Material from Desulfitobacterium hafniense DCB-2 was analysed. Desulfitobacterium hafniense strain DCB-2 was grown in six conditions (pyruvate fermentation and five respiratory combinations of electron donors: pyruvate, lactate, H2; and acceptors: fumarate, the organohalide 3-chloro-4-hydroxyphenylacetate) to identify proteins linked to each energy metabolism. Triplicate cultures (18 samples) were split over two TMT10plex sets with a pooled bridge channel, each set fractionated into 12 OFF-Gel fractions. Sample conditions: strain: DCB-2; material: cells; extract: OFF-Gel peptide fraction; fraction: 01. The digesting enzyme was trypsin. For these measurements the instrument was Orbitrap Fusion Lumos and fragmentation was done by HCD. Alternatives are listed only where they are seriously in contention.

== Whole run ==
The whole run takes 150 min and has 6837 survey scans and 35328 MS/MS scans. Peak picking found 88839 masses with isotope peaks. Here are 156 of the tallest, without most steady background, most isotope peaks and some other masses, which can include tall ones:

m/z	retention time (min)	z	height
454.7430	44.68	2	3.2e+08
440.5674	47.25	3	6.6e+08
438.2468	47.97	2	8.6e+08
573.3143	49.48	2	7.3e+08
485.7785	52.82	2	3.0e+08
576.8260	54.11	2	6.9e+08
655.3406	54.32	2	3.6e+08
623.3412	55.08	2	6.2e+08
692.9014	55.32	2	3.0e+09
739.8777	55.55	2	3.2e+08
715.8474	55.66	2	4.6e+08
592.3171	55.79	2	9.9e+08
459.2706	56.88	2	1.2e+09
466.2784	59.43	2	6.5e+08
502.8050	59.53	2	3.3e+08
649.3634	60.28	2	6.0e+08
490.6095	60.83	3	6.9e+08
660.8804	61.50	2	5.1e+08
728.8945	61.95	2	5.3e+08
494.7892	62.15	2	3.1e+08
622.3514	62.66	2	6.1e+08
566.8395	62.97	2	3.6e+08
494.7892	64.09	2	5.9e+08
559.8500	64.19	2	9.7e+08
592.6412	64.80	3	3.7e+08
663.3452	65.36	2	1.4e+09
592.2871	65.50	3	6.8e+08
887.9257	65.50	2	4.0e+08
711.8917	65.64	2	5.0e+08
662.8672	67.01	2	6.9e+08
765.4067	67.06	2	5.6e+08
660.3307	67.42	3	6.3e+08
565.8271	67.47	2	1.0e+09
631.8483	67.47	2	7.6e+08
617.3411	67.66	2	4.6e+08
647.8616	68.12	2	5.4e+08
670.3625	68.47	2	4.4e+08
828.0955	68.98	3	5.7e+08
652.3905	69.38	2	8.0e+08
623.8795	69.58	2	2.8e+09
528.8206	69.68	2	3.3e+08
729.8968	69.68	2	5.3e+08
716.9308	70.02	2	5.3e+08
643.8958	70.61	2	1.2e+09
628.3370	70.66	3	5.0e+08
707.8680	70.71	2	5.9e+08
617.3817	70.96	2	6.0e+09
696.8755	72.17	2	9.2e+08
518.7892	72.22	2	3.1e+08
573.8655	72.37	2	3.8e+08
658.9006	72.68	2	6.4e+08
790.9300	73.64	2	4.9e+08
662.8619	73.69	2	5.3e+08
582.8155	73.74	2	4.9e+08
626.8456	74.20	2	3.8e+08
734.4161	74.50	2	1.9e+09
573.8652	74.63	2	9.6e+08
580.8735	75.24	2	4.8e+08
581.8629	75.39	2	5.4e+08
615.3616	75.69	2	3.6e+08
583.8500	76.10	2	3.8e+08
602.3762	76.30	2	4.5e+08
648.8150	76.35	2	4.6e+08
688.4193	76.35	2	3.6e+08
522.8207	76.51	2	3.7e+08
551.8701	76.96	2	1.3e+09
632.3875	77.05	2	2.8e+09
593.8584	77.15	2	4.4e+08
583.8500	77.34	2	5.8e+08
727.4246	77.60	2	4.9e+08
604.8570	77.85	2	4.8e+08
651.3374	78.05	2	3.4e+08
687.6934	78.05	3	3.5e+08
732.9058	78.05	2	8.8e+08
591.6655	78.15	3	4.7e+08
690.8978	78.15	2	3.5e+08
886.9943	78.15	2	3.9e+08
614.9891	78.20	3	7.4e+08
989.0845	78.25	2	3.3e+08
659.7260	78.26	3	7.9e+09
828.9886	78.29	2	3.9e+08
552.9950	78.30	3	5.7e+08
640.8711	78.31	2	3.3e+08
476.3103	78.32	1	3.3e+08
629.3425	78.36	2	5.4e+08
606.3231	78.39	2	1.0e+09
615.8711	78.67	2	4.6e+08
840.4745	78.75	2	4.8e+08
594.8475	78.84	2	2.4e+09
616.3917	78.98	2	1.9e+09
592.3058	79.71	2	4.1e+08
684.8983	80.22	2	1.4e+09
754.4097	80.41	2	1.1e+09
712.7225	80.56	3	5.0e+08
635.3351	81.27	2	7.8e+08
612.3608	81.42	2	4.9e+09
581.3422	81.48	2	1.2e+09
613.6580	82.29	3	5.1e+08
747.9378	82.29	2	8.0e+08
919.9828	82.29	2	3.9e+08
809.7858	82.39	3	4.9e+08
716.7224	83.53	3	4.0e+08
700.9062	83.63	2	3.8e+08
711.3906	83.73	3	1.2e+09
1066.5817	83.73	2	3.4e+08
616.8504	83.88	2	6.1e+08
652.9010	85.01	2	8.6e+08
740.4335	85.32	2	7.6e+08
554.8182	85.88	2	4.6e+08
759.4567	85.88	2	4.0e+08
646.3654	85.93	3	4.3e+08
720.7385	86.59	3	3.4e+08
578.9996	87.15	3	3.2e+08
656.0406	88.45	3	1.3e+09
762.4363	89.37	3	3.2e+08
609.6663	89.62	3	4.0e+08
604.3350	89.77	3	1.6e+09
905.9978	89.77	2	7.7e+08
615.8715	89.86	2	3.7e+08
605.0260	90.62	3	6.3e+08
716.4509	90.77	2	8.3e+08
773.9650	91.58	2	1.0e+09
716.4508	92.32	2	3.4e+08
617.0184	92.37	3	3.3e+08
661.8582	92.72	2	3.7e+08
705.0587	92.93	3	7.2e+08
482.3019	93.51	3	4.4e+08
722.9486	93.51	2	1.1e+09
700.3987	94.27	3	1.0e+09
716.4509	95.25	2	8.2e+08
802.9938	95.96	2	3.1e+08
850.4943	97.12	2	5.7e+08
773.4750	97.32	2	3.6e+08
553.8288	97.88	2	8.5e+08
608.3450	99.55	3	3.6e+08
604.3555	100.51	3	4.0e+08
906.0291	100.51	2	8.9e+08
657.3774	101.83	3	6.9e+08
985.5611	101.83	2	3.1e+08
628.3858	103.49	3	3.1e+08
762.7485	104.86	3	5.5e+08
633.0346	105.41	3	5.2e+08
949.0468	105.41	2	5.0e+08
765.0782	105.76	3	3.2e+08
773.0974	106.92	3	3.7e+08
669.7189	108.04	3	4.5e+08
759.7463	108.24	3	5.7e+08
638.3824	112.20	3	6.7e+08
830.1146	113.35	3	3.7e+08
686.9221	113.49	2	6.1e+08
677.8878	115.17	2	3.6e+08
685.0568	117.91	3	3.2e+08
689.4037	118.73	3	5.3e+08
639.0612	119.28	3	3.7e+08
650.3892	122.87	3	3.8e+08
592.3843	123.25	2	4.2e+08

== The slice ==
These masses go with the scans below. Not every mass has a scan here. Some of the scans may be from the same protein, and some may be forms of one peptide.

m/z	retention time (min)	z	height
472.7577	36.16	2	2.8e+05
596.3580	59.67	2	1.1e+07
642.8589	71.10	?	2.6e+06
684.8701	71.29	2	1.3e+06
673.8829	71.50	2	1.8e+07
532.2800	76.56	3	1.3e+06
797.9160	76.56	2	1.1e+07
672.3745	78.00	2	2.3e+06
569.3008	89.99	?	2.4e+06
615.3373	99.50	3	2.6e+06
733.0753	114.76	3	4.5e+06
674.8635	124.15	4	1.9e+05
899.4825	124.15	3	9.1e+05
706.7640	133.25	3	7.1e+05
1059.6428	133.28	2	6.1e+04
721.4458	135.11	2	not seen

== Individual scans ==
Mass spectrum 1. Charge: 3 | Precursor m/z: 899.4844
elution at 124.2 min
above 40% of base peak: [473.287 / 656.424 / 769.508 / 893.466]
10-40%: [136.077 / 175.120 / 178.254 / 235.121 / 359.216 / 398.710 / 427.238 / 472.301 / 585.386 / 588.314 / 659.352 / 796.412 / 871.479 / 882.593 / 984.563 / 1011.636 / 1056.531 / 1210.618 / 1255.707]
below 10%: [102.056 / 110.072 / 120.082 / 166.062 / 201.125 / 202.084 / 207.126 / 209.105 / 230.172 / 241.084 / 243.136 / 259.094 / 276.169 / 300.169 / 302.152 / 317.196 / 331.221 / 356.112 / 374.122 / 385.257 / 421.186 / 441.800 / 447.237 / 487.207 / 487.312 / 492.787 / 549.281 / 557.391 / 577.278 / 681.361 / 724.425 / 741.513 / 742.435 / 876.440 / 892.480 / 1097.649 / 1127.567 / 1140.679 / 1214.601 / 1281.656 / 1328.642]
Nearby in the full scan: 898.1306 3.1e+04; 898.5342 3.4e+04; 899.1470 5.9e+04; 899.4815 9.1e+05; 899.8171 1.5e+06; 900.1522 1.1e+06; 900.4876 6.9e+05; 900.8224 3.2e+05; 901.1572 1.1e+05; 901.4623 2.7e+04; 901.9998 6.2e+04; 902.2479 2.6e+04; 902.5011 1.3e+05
Annotated peaks: 175.120 -> y1 +R, 317.196 -> y3 +AA, 473.287 -> y5 +GV, 588.314 -> y6 +N(+0.98), 659.352 -> y7 +A, 796.412 -> y8 +H, 398.710 -> y8++, 893.466 -> y9 +P, 447.237 -> y9++, 1056.531 -> y10 +Y, 1127.567 -> y11 +A, 1214.601 -> y12 +S, 1328.642 -> y13 +N, 359.216 -> b1 +(+229.16)-E, 472.301 -> b2 +L, 585.386 -> b3 +L, 656.424 -> b4 +A, 769.508 -> b5 +L, 882.593 -> b6 +I, 1011.636 -> b7 +E, 1140.679 -> b8 +E, 1255.707 -> b9 +D, 300.169 -> y3-NH3, 876.440 -> y9-NH3, 331.221 -> a1, 557.391 -> a3, 741.513 -> a5, 202.084 -> internal NS, 207.126 -> internal PH-CO, 209.105 -> internal HA, 235.121 -> internal PH, 241.084 -> internal EE-H2O, 243.136 -> internal IE, 259.094 -> internal EE, 356.112 -> internal EED-H2O, 374.122 -> internal EED, 421.186 -> internal PHAN(+0.98), 487.207 -> internal IEED, 577.278 -> internal PHAN(+0.98)GV, 102.056 -> immonium E, 110.072 -> immonium H, 136.077 -> immonium Y, 230.172 -> whole tag
Top candidate: (+229.16)-ELLALIEEDLNSAYPHAN(+0.98)GVAAR (confident)
From: Rubredoxin-type Fe(Cys)4 protein (Dhaf_2234, B8FSQ6)

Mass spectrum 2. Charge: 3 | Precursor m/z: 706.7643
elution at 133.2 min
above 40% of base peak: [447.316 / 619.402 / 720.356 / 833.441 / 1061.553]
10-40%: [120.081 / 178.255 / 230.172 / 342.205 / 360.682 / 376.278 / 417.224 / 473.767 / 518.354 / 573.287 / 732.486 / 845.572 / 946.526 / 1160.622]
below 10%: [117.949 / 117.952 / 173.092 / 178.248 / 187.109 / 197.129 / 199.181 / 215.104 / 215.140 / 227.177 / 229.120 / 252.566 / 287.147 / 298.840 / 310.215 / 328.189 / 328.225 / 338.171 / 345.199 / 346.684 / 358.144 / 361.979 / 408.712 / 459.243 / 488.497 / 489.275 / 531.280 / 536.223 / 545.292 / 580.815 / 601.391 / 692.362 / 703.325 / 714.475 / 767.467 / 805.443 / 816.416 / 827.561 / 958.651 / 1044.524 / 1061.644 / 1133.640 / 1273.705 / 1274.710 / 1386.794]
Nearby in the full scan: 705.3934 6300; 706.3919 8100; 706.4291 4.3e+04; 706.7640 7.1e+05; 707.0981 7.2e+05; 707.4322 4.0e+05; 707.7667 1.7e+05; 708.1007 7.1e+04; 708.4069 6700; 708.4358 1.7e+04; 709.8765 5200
Annotated peaks: 376.278 -> y1 +K(+229.16), 447.316 -> y2 +A, 518.354 -> y3 +A, 619.402 -> y4 +T, 732.486 -> y5 +I, 845.572 -> y6 +L, 958.651 -> y7 +I, 345.199 -> b1 +(+229.16)-D, 459.243 -> b2 +N, 573.287 -> b3 +N, 720.356 -> b4 +F, 833.441 -> b5 +L, 946.526 -> b6 +L, 1061.553 -> b7 +D, 1160.622 -> b8 +V, 1273.705 -> b9 +I, 1386.794 -> b10 +L, 601.391 -> y4-H2O, 714.475 -> y5-H2O, 827.561 -> y6-H2O, 703.325 -> b4-NH3, 816.416 -> b5-NH3, 1044.524 -> b7-NH3, 545.292 -> a3, 692.362 -> a4, 805.443 -> a5, 173.092 -> internal TA, 187.109 -> internal DV-CO, 197.129 -> internal IT-H2O, 199.181 -> internal LL-CO, 215.104 -> internal DV, 215.140 -> internal IT, 227.177 -> internal LL, 229.120 -> internal LD, 310.215 -> internal LIT-H2O, 328.189 -> internal LDV, 328.225 -> internal LIT, 342.205 -> internal LLD, 489.275 -> internal FLLD, 120.081 -> immonium F, 230.172 -> whole tag, 1274.710 -> b9 13C
Top candidate: (+229.16)-DNNFLLDVILITAAK(+229.16) (confident)
From: Transcriptional regulatory protein (Dhaf_1239, B8G181)

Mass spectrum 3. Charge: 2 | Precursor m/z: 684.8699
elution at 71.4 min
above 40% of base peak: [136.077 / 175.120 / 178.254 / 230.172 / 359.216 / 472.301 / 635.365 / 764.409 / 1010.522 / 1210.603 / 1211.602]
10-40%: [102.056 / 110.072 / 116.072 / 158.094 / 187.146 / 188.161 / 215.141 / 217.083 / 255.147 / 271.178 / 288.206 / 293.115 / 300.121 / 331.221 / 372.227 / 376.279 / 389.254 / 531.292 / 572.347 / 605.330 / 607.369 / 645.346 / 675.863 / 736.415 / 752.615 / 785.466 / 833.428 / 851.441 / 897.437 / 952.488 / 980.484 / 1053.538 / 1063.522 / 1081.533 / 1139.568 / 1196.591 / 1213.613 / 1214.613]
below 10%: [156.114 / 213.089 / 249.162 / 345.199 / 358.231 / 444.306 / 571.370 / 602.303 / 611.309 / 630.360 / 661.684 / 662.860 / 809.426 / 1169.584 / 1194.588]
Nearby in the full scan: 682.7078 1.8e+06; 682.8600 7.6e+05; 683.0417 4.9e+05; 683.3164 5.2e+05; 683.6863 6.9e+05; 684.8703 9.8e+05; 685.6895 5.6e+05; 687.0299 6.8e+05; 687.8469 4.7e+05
Annotated peaks: 175.120 -> y1 +R, 288.206 -> y2 +L, 389.254 -> y3 +T, 605.330 -> y5 +SE, 897.437 -> y7 +YE, 1010.522 -> y8 +L, 359.216 -> b1 +(+229.16)-E, 472.301 -> b2 +L, 635.365 -> b3 +Y, 764.409 -> b4 +E, 851.441 -> b5 +S, 980.484 -> b6 +E, 1081.533 -> b7 +T, 158.094 -> y1-NH3, 271.178 -> y2-NH3, 372.227 -> y3-NH3, 833.428 -> b5-H2O, 1063.522 -> b7-H2O, 331.221 -> a1, 444.306 -> a2, 607.369 -> a3, 736.415 -> a4, 952.488 -> a6, 1053.538 -> a7, 675.863 -> precursor-H2O++, 187.146 -> internal TL-CO, 215.141 -> internal TL, 217.083 -> internal ES, 293.115 -> internal YE, 102.056 -> immonium E, 136.077 -> immonium Y, 230.172 -> whole tag
Top candidate: (+229.16)-ELYESETLR (confident)
From: Glycosyl transferase group 1 (Dhaf_4176, B8FTU2)

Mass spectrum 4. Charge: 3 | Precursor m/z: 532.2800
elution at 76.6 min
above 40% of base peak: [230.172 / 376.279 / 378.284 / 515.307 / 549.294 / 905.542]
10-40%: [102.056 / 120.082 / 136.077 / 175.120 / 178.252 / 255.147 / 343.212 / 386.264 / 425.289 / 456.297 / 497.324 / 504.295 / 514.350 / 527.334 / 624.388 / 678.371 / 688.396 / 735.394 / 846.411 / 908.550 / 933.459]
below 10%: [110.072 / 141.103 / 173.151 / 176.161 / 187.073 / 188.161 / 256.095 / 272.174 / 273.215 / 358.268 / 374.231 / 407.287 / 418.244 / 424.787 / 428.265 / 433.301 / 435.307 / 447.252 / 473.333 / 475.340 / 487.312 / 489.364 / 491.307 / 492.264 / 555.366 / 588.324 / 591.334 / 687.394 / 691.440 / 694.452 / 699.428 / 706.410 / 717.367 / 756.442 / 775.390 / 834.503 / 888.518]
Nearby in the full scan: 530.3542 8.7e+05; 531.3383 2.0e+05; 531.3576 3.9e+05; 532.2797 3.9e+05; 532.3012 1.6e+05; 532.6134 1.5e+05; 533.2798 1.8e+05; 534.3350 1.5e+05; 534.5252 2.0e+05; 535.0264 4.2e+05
Annotated peaks: 175.120 -> y1 +R, 492.264 -> y4 +VM(+15.99)A, 591.334 -> y5 +V, 549.294 -> b3 +(+229.16)-FGD, 775.390 -> b5 +PE, 428.265 -> y4-CH4SO, 527.334 -> y5-CH4SO, 756.442 -> y7-CH4SO, 102.056 -> immonium E, 120.082 -> immonium F, 230.172 -> whole tag
Top candidate: (+229.16)-FGDPETQVVM(+15.99)AR (probable)
From: Phosphoribosylamine--glycine ligase (purD, B8FP07)

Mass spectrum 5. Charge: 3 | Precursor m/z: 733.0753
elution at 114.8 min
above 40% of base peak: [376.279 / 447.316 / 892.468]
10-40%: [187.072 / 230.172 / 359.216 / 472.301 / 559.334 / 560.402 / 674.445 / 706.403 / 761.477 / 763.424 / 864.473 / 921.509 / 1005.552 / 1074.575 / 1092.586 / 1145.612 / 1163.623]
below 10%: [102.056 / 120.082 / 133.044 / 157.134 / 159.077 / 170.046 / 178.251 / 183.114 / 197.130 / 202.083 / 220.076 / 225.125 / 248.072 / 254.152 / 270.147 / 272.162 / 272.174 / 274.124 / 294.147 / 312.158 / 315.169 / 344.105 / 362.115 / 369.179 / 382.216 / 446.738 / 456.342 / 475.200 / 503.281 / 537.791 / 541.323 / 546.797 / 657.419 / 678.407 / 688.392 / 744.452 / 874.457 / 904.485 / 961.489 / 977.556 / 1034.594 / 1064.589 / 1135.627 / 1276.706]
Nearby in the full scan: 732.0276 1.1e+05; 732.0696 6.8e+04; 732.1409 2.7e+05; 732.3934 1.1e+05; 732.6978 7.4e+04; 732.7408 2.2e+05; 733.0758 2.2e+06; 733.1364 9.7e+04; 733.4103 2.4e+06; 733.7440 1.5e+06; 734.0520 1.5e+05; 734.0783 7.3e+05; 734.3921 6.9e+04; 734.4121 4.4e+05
Annotated peaks: 376.279 -> y1 +K(+229.16), 447.316 -> y2 +A, 560.402 -> y3 +L, 674.445 -> y4 +N, 761.477 -> y5 +S, 921.509 -> y6 +C(+57.02), 1034.594 -> y7 +L, 359.216 -> b1 +(+229.16)-E, 472.301 -> b2 +L, 559.334 -> b3 +S, 706.403 -> b4 +F, 763.424 -> b5 +G, 892.468 -> b6 +E, 1005.552 -> b7 +L, 1092.586 -> b8 +S, 1163.623 -> b9 +A, 1276.706 -> b10 +L, 657.419 -> y4-NH3, 744.452 -> y5-NH3, 904.485 -> y6-NH3, 541.323 -> b3-H2O, 688.392 -> b4-H2O, 874.457 -> b6-H2O, 1074.575 -> b8-H2O, 1145.612 -> b9-H2O, 678.407 -> a4, 864.473 -> a6, 977.556 -> a7, 1064.589 -> a8, 1135.627 -> a9, 159.077 -> internal SA, 187.072 -> internal GE, 202.083 -> internal SN, 220.076 -> internal C(+57.02)S-CO, 248.072 -> internal C(+57.02)S, 254.152 -> internal LSA-H2O, 272.162 -> internal LSA, 274.124 -> internal LC(+57.02), 315.169 -> internal SNL, 344.105 -> internal C(+57.02)SN-H2O, 362.115 -> internal C(+57.02)SN, 475.200 -> internal LC(+57.02)SN, 102.056 -> immonium E, 120.082 -> immonium F, 133.044 -> immonium C(cam), 230.172 -> whole tag
Top candidate: (+229.16)-ELSFGELSALC(+57.02)SNLAK(+229.16) (confident)
From: Rubredoxin-type Fe(Cys)4 protein (Dhaf_2234, B8FSQ6)

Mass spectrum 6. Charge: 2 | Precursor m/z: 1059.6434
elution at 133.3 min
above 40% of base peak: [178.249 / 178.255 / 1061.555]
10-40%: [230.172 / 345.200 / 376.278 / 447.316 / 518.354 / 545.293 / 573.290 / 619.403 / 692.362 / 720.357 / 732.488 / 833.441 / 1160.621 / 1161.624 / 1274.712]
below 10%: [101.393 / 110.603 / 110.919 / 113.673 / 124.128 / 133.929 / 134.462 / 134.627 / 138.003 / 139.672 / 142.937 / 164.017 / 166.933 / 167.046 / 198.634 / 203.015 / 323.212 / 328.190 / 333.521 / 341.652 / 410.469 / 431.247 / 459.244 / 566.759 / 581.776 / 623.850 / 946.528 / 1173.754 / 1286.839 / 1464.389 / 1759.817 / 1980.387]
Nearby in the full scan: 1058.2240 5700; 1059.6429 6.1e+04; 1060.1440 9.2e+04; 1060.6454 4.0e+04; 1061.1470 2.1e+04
Same neutral mass as scan 2, in a different charge state and at about the same time. The peaks in common include scan 2's b6, b7, b8, y1, y2, y3, y4 and y5.
Annotated peaks: 376.278 -> y1 +K(+229.16), 447.316 -> y2 +A, 518.354 -> y3 +A, 619.403 -> y4 +T, 732.488 -> y5 +I, 345.200 -> b1 +(+229.16)-D, 459.244 -> b2 +N, 573.290 -> b3 +N, 720.357 -> b4 +F, 833.441 -> b5 +L, 946.528 -> b6 +L, 1061.555 -> b7 +D, 1160.621 -> b8 +V, 431.247 -> a2, 545.293 -> a3, 692.362 -> a4, 328.190 -> internal LDV, 230.172 -> whole tag, 1161.624 -> b8 13C
Top candidate: (+229.16)-DNNFLLDVILITAAK(+229.16) (confident)
From: Transcriptional regulatory protein (Dhaf_1239, B8G181)

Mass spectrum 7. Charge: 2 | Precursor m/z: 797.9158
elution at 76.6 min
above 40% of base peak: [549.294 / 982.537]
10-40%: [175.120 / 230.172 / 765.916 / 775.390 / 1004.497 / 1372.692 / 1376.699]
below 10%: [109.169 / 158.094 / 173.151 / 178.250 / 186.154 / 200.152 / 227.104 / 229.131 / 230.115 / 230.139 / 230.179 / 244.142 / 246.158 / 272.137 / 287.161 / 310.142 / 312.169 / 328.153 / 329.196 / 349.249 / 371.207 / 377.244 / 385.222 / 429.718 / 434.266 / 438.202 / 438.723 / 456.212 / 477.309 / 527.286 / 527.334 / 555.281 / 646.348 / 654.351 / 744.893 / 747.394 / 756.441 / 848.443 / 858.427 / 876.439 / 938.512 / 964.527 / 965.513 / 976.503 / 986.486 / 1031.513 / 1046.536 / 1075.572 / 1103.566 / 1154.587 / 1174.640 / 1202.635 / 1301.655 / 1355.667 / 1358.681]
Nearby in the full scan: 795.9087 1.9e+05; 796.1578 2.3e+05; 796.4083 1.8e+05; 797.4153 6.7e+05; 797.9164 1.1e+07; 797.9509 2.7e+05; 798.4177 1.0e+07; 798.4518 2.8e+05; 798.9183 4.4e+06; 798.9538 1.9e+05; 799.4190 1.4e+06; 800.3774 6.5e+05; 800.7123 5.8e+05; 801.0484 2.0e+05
The same neutral mass as scan 4, in a different charge state and at about the same time. Shared peaks include scan 4's b3, b5 and y1.
Annotated peaks: 175.120 -> y1 +R, 246.158 -> y2 +A, 1046.536 -> y9, 377.244 -> b1 +(+229.16)-F, 434.266 -> b2 +G, 549.294 -> b3 +D, 646.348 -> b4 +P, 775.390 -> b5 +E, 876.439 -> b6 +T, 1004.497 -> b7 +Q, 1103.566 -> b8 +V, 1202.635 -> b9 +V, 158.094 -> y1-NH3, 229.131 -> y2-NH3, 329.196 -> y3-CH4SO, 527.334 -> y5-CH4SO, 756.441 -> y7-CH4SO, 982.537 -> y9-CH4SO, 1154.587 -> y11-CH4SO, 858.427 -> b6-H2O, 986.486 -> b7-H2O, 349.249 -> a1, 747.394 -> a5, 848.443 -> a6, 976.503 -> a7, 1075.572 -> a8, 1174.640 -> a9, 765.916 -> precursor-CH4SO++, 310.142 -> internal PET-H2O, 328.153 -> internal PET, 456.212 -> internal PETQ, 555.281 -> internal PETQV, 654.351 -> internal PETQVV, 230.172 -> whole tag
Top candidate: (+229.16)-FGDPETQVVM(+15.99)AR (confident)
From: Phosphoribosylamine--glycine ligase (purD, B8FP07)

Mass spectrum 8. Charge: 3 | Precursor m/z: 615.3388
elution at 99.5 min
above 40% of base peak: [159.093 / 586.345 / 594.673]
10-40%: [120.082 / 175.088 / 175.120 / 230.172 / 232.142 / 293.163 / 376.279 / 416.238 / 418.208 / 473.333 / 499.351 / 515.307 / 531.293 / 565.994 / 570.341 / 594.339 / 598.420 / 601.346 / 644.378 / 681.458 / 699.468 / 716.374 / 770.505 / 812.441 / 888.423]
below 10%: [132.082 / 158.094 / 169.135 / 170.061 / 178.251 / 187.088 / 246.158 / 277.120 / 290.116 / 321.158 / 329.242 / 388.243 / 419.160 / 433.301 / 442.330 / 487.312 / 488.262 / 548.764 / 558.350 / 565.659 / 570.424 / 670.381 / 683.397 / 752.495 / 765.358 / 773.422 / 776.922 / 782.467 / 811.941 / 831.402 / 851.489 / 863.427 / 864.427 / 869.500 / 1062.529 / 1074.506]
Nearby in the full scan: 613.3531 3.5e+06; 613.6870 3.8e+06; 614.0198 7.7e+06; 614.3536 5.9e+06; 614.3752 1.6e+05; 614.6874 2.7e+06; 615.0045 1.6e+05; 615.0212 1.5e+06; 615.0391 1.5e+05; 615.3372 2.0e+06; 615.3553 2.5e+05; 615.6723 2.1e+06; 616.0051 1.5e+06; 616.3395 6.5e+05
Annotated peaks: 175.120 -> y1 +R, 246.158 -> y2 +A, 488.262 -> y4 +NQ, 601.346 -> y5 +L, 716.374 -> y6 +D, 831.402 -> y7 +D, 888.423 -> y8 +G, 1074.506 -> y9 +W, 329.242 -> b1 +(+229.16)-V, 442.330 -> b2 +L, 499.351 -> b3 +G, 598.420 -> b4 +V, 699.468 -> b5 +T, 770.505 -> b6 +A, 158.094 -> y1-NH3, 681.458 -> b5-H2O, 752.495 -> b6-H2O, 570.424 -> a4, 159.093 -> immonium W, 230.172 -> whole tag
Top candidate: (+229.16)-VLGVTAWGDDLNQAR (confident)
From: Phosphoribosylamine--glycine ligase (purD, B8FP07)

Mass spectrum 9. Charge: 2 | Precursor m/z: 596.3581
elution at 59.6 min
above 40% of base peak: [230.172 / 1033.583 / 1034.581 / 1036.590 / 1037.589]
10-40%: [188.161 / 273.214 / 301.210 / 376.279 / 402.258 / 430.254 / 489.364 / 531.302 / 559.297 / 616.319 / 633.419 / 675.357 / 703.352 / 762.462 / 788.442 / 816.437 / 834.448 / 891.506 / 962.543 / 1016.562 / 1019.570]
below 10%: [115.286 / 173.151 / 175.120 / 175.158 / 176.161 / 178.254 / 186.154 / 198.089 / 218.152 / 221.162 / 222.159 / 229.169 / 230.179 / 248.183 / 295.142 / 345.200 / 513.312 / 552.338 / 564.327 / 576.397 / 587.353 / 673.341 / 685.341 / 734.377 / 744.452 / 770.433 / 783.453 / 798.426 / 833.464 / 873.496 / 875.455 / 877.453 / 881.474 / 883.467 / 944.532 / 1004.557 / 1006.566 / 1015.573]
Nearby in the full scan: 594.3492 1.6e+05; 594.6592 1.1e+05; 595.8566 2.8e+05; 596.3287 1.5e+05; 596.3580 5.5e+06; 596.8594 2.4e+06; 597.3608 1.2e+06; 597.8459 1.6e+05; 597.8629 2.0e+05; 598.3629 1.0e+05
Annotated peaks: 376.279 -> y1 +K(+229.16), 489.364 -> y2 +L, 576.397 -> y3 +S, 633.419 -> y4 +G, 762.462 -> y5 +E, 891.506 -> y6 +E, 301.210 -> b1 +(+229.16)-A, 430.254 -> b2 +E, 559.297 -> b3 +E, 616.319 -> b4 +G, 703.352 -> b5 +S, 816.437 -> b6 +L, 744.452 -> y5-H2O, 873.496 -> y6-H2O, 685.341 -> b5-H2O, 798.426 -> b6-H2O, 273.214 -> a1, 402.258 -> a2, 531.302 -> a3, 675.357 -> a5, 788.442 -> a6, 587.353 -> precursor-H2O++, 230.172 -> whole tag
Top candidate: (+229.16)-AEEGSLK(+229.16) (confident)
From: Rubredoxin-type Fe(Cys)4 protein (Dhaf_2234, B8FSQ6)

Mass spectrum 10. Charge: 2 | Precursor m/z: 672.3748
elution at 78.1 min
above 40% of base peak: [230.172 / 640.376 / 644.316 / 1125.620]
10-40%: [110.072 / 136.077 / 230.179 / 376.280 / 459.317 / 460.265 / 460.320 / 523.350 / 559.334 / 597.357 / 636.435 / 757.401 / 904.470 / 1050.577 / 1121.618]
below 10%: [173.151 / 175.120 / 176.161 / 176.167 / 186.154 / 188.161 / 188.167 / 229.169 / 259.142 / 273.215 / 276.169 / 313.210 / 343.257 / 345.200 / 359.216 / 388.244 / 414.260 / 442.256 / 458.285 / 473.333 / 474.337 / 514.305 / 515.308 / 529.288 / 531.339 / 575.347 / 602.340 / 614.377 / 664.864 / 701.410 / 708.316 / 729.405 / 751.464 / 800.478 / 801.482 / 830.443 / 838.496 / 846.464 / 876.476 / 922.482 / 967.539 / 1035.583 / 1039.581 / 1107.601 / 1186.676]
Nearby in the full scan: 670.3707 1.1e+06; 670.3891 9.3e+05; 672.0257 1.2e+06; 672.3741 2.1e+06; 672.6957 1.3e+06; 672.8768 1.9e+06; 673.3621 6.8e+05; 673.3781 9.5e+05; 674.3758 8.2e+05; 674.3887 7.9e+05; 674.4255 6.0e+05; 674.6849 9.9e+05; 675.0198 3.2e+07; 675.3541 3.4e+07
Annotated peaks: 376.280 -> y1 +K(+229.16), 523.350 -> y2 +F, 636.435 -> y3 +L, 751.464 -> y4 +D, 838.496 -> y5 +S, 967.539 -> y6 +E, 708.316 -> b4, 442.256 -> b2-CH4SO, 529.288 -> b3-CH4SO, 644.316 -> b4-CH4SO, 757.401 -> b5-CH4SO, 904.470 -> b6-CH4SO, 640.376 -> precursor-CH4SO++, 230.172 -> whole tag
Top candidate: (+229.16)-M(+15.99)ESDLFK(+229.16) (probable)
From: Phosphoribosylamine--glycine ligase (purD, B8FP07)

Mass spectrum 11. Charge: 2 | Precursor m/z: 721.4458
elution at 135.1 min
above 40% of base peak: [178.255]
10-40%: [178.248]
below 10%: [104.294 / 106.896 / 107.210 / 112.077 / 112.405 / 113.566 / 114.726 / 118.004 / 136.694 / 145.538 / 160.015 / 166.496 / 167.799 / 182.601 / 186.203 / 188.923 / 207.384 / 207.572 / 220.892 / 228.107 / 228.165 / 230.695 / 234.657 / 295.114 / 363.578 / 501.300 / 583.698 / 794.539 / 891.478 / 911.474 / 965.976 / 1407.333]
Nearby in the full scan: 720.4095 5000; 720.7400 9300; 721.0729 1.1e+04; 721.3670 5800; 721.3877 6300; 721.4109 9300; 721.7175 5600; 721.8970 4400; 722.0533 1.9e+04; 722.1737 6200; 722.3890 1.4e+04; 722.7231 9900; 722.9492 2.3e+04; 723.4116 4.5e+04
Annotated peaks: none made
Top candidate: no confident match

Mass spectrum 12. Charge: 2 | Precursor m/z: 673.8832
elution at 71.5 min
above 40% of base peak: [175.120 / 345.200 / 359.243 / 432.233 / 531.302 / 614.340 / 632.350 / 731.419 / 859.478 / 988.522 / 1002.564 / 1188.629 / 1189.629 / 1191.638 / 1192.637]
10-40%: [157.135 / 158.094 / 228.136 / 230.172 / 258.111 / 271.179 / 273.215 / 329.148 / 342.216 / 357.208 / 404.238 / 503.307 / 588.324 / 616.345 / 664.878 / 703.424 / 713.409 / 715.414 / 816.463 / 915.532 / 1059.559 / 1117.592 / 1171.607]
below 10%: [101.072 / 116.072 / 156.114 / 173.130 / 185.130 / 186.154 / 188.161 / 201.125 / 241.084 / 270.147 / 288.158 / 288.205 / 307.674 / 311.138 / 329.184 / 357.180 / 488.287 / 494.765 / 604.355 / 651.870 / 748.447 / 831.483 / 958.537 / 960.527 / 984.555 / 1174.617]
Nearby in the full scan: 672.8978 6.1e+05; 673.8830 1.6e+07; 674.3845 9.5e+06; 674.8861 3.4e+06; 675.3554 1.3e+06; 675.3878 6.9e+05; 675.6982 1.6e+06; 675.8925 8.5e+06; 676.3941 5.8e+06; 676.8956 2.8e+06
Annotated peaks: 175.120 -> y1 +R, 288.205 -> y2 +L, 359.243 -> y3 +A, 488.287 -> y4 +E, 616.345 -> y5 +Q, 715.414 -> y6 +V, 816.463 -> y7 +T, 915.532 -> y8 +V, 1002.564 -> y9 +S, 345.200 -> b1 +(+229.16)-D, 432.233 -> b2 +S, 531.302 -> b3 +V, 632.350 -> b4 +T, 731.419 -> b5 +V, 859.478 -> b6 +Q, 988.522 -> b7 +E, 1059.559 -> b8 +A, 158.094 -> y1-NH3, 271.179 -> y2-NH3, 342.216 -> y3-NH3, 984.555 -> y9-H2O, 614.340 -> b4-H2O, 713.409 -> b5-H2O, 404.238 -> a2, 503.307 -> a3, 604.355 -> a4, 703.424 -> a5, 831.483 -> a6, 960.527 -> a7, 664.878 -> precursor-H2O++, 157.135 -> internal AL-CO, 173.130 -> internal VT-CO, 185.130 -> internal AL, 201.125 -> internal VT, 228.136 -> internal VQ, 258.111 -> internal QE, 270.147 -> internal SVT-H2O, 288.158 -> internal SVT, 311.138 -> internal QEA-H2O, 329.148 -> internal QEA, 329.184 -> internal TVQ, 357.180 -> internal VQE, 101.072 -> immonium Q, 230.172 -> whole tag
Top candidate: (+229.16)-DSVTVQEALR (confident)
From: Transcriptional regulatory protein (Dhaf_1239, B8G181)

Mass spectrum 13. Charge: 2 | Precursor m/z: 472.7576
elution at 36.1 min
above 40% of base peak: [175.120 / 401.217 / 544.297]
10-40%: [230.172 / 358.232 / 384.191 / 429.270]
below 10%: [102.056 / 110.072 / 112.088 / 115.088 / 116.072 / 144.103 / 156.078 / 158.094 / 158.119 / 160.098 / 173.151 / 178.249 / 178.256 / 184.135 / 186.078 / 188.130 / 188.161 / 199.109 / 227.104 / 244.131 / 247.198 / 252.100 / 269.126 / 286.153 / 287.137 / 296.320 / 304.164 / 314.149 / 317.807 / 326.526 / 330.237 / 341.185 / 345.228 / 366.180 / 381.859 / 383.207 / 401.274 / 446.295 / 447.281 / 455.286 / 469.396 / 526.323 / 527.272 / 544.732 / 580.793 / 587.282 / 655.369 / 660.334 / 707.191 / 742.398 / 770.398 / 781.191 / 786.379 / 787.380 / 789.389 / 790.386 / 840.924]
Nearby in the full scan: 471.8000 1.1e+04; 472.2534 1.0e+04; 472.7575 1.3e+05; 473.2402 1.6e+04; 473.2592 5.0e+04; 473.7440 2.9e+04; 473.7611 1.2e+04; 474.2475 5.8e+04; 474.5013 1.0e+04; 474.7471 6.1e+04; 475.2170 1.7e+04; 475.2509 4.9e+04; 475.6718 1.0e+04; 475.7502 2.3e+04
Annotated peaks: 175.120 -> y1 +R, 304.164 -> y2 +E, 401.217 -> y3 +P, 287.137 -> y5++ +GD, 429.270 -> b3 +(+229.16)-AAG, 544.297 -> b4 +D, 770.398 -> b6 +PE, 158.094 -> y1-NH3, 286.153 -> y2-H2O, 383.207 -> y3-H2O, 384.191 -> y3-NH3, 401.274 -> a3, 742.398 -> a6, 199.109 -> internal PE-CO, 227.104 -> internal PE, 102.056 -> immonium E, 112.088 -> immonium R-NH3, 230.172 -> whole tag
Top candidate: (+229.16)-AAGDPER (probable)
From: Rubredoxin-type Fe(Cys)4 protein (Dhaf_2234, B8FSQ6)

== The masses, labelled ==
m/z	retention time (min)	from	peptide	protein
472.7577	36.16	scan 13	(+229.16)-AAGDPER	Rubredoxin-type Fe(Cys)4 protein (B8FSQ6)
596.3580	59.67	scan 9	(+229.16)-AEEGSLK(+229.16)	Rubredoxin-type Fe(Cys)4 protein (B8FSQ6)
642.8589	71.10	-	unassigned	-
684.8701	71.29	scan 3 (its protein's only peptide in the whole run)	(+229.16)-ELYESETLR	Glycosyl transferase group 1 (B8FTU2) (rests on one peptide)
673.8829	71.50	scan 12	(+229.16)-DSVTVQEALR	Transcriptional regulatory protein (B8G181)
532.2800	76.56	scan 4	(+229.16)-FGDPETQVVM(+15.99)AR	purD
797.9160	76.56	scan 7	(+229.16)-FGDPETQVVM(+15.99)AR	purD
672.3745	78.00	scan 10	(+229.16)-M(+15.99)ESDLFK(+229.16)	purD
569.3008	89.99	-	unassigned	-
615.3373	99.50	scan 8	(+229.16)-VLGVTAWGDDLNQAR	purD
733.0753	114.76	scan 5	(+229.16)-ELSFGELSALC(+57.02)SNLAK(+229.16)	Rubredoxin-type Fe(Cys)4 protein (B8FSQ6)
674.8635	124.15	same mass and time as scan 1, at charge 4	(+229.16)-ELLALIEEDLNSAYPHAN(+0.98)GVAAR	Rubredoxin-type Fe(Cys)4 protein (B8FSQ6)
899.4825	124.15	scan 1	(+229.16)-ELLALIEEDLNSAYPHAN(+0.98)GVAAR	Rubredoxin-type Fe(Cys)4 protein (B8FSQ6)
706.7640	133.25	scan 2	(+229.16)-DNNFLLDVILITAAK(+229.16)	Transcriptional regulatory protein (B8G181)
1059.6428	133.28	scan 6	(+229.16)-DNNFLLDVILITAAK(+229.16)	Transcriptional regulatory protein (B8G181)
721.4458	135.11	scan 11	unassigned	-

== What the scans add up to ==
- Scans 1, 5, 9 and 13: 4 peptides of Rubredoxin-type Fe(Cys)4 protein (Dhaf_2234, B8FSQ6). These scans cover residues 16-22, 74-89 and 117-146 of its 221 residues.
- Scans 2, 6 and 12: 2 peptides of Transcriptional regulatory protein (Dhaf_1239, B8G181). These scans cover residues 74-98 of its 225 residues.
- Scans 4, 7, 8 and 10: 3 peptides of Phosphoribosylamine--glycine ligase (purD, B8FP07). These scans cover residues 287-305 and 379-393 of its 419 residues.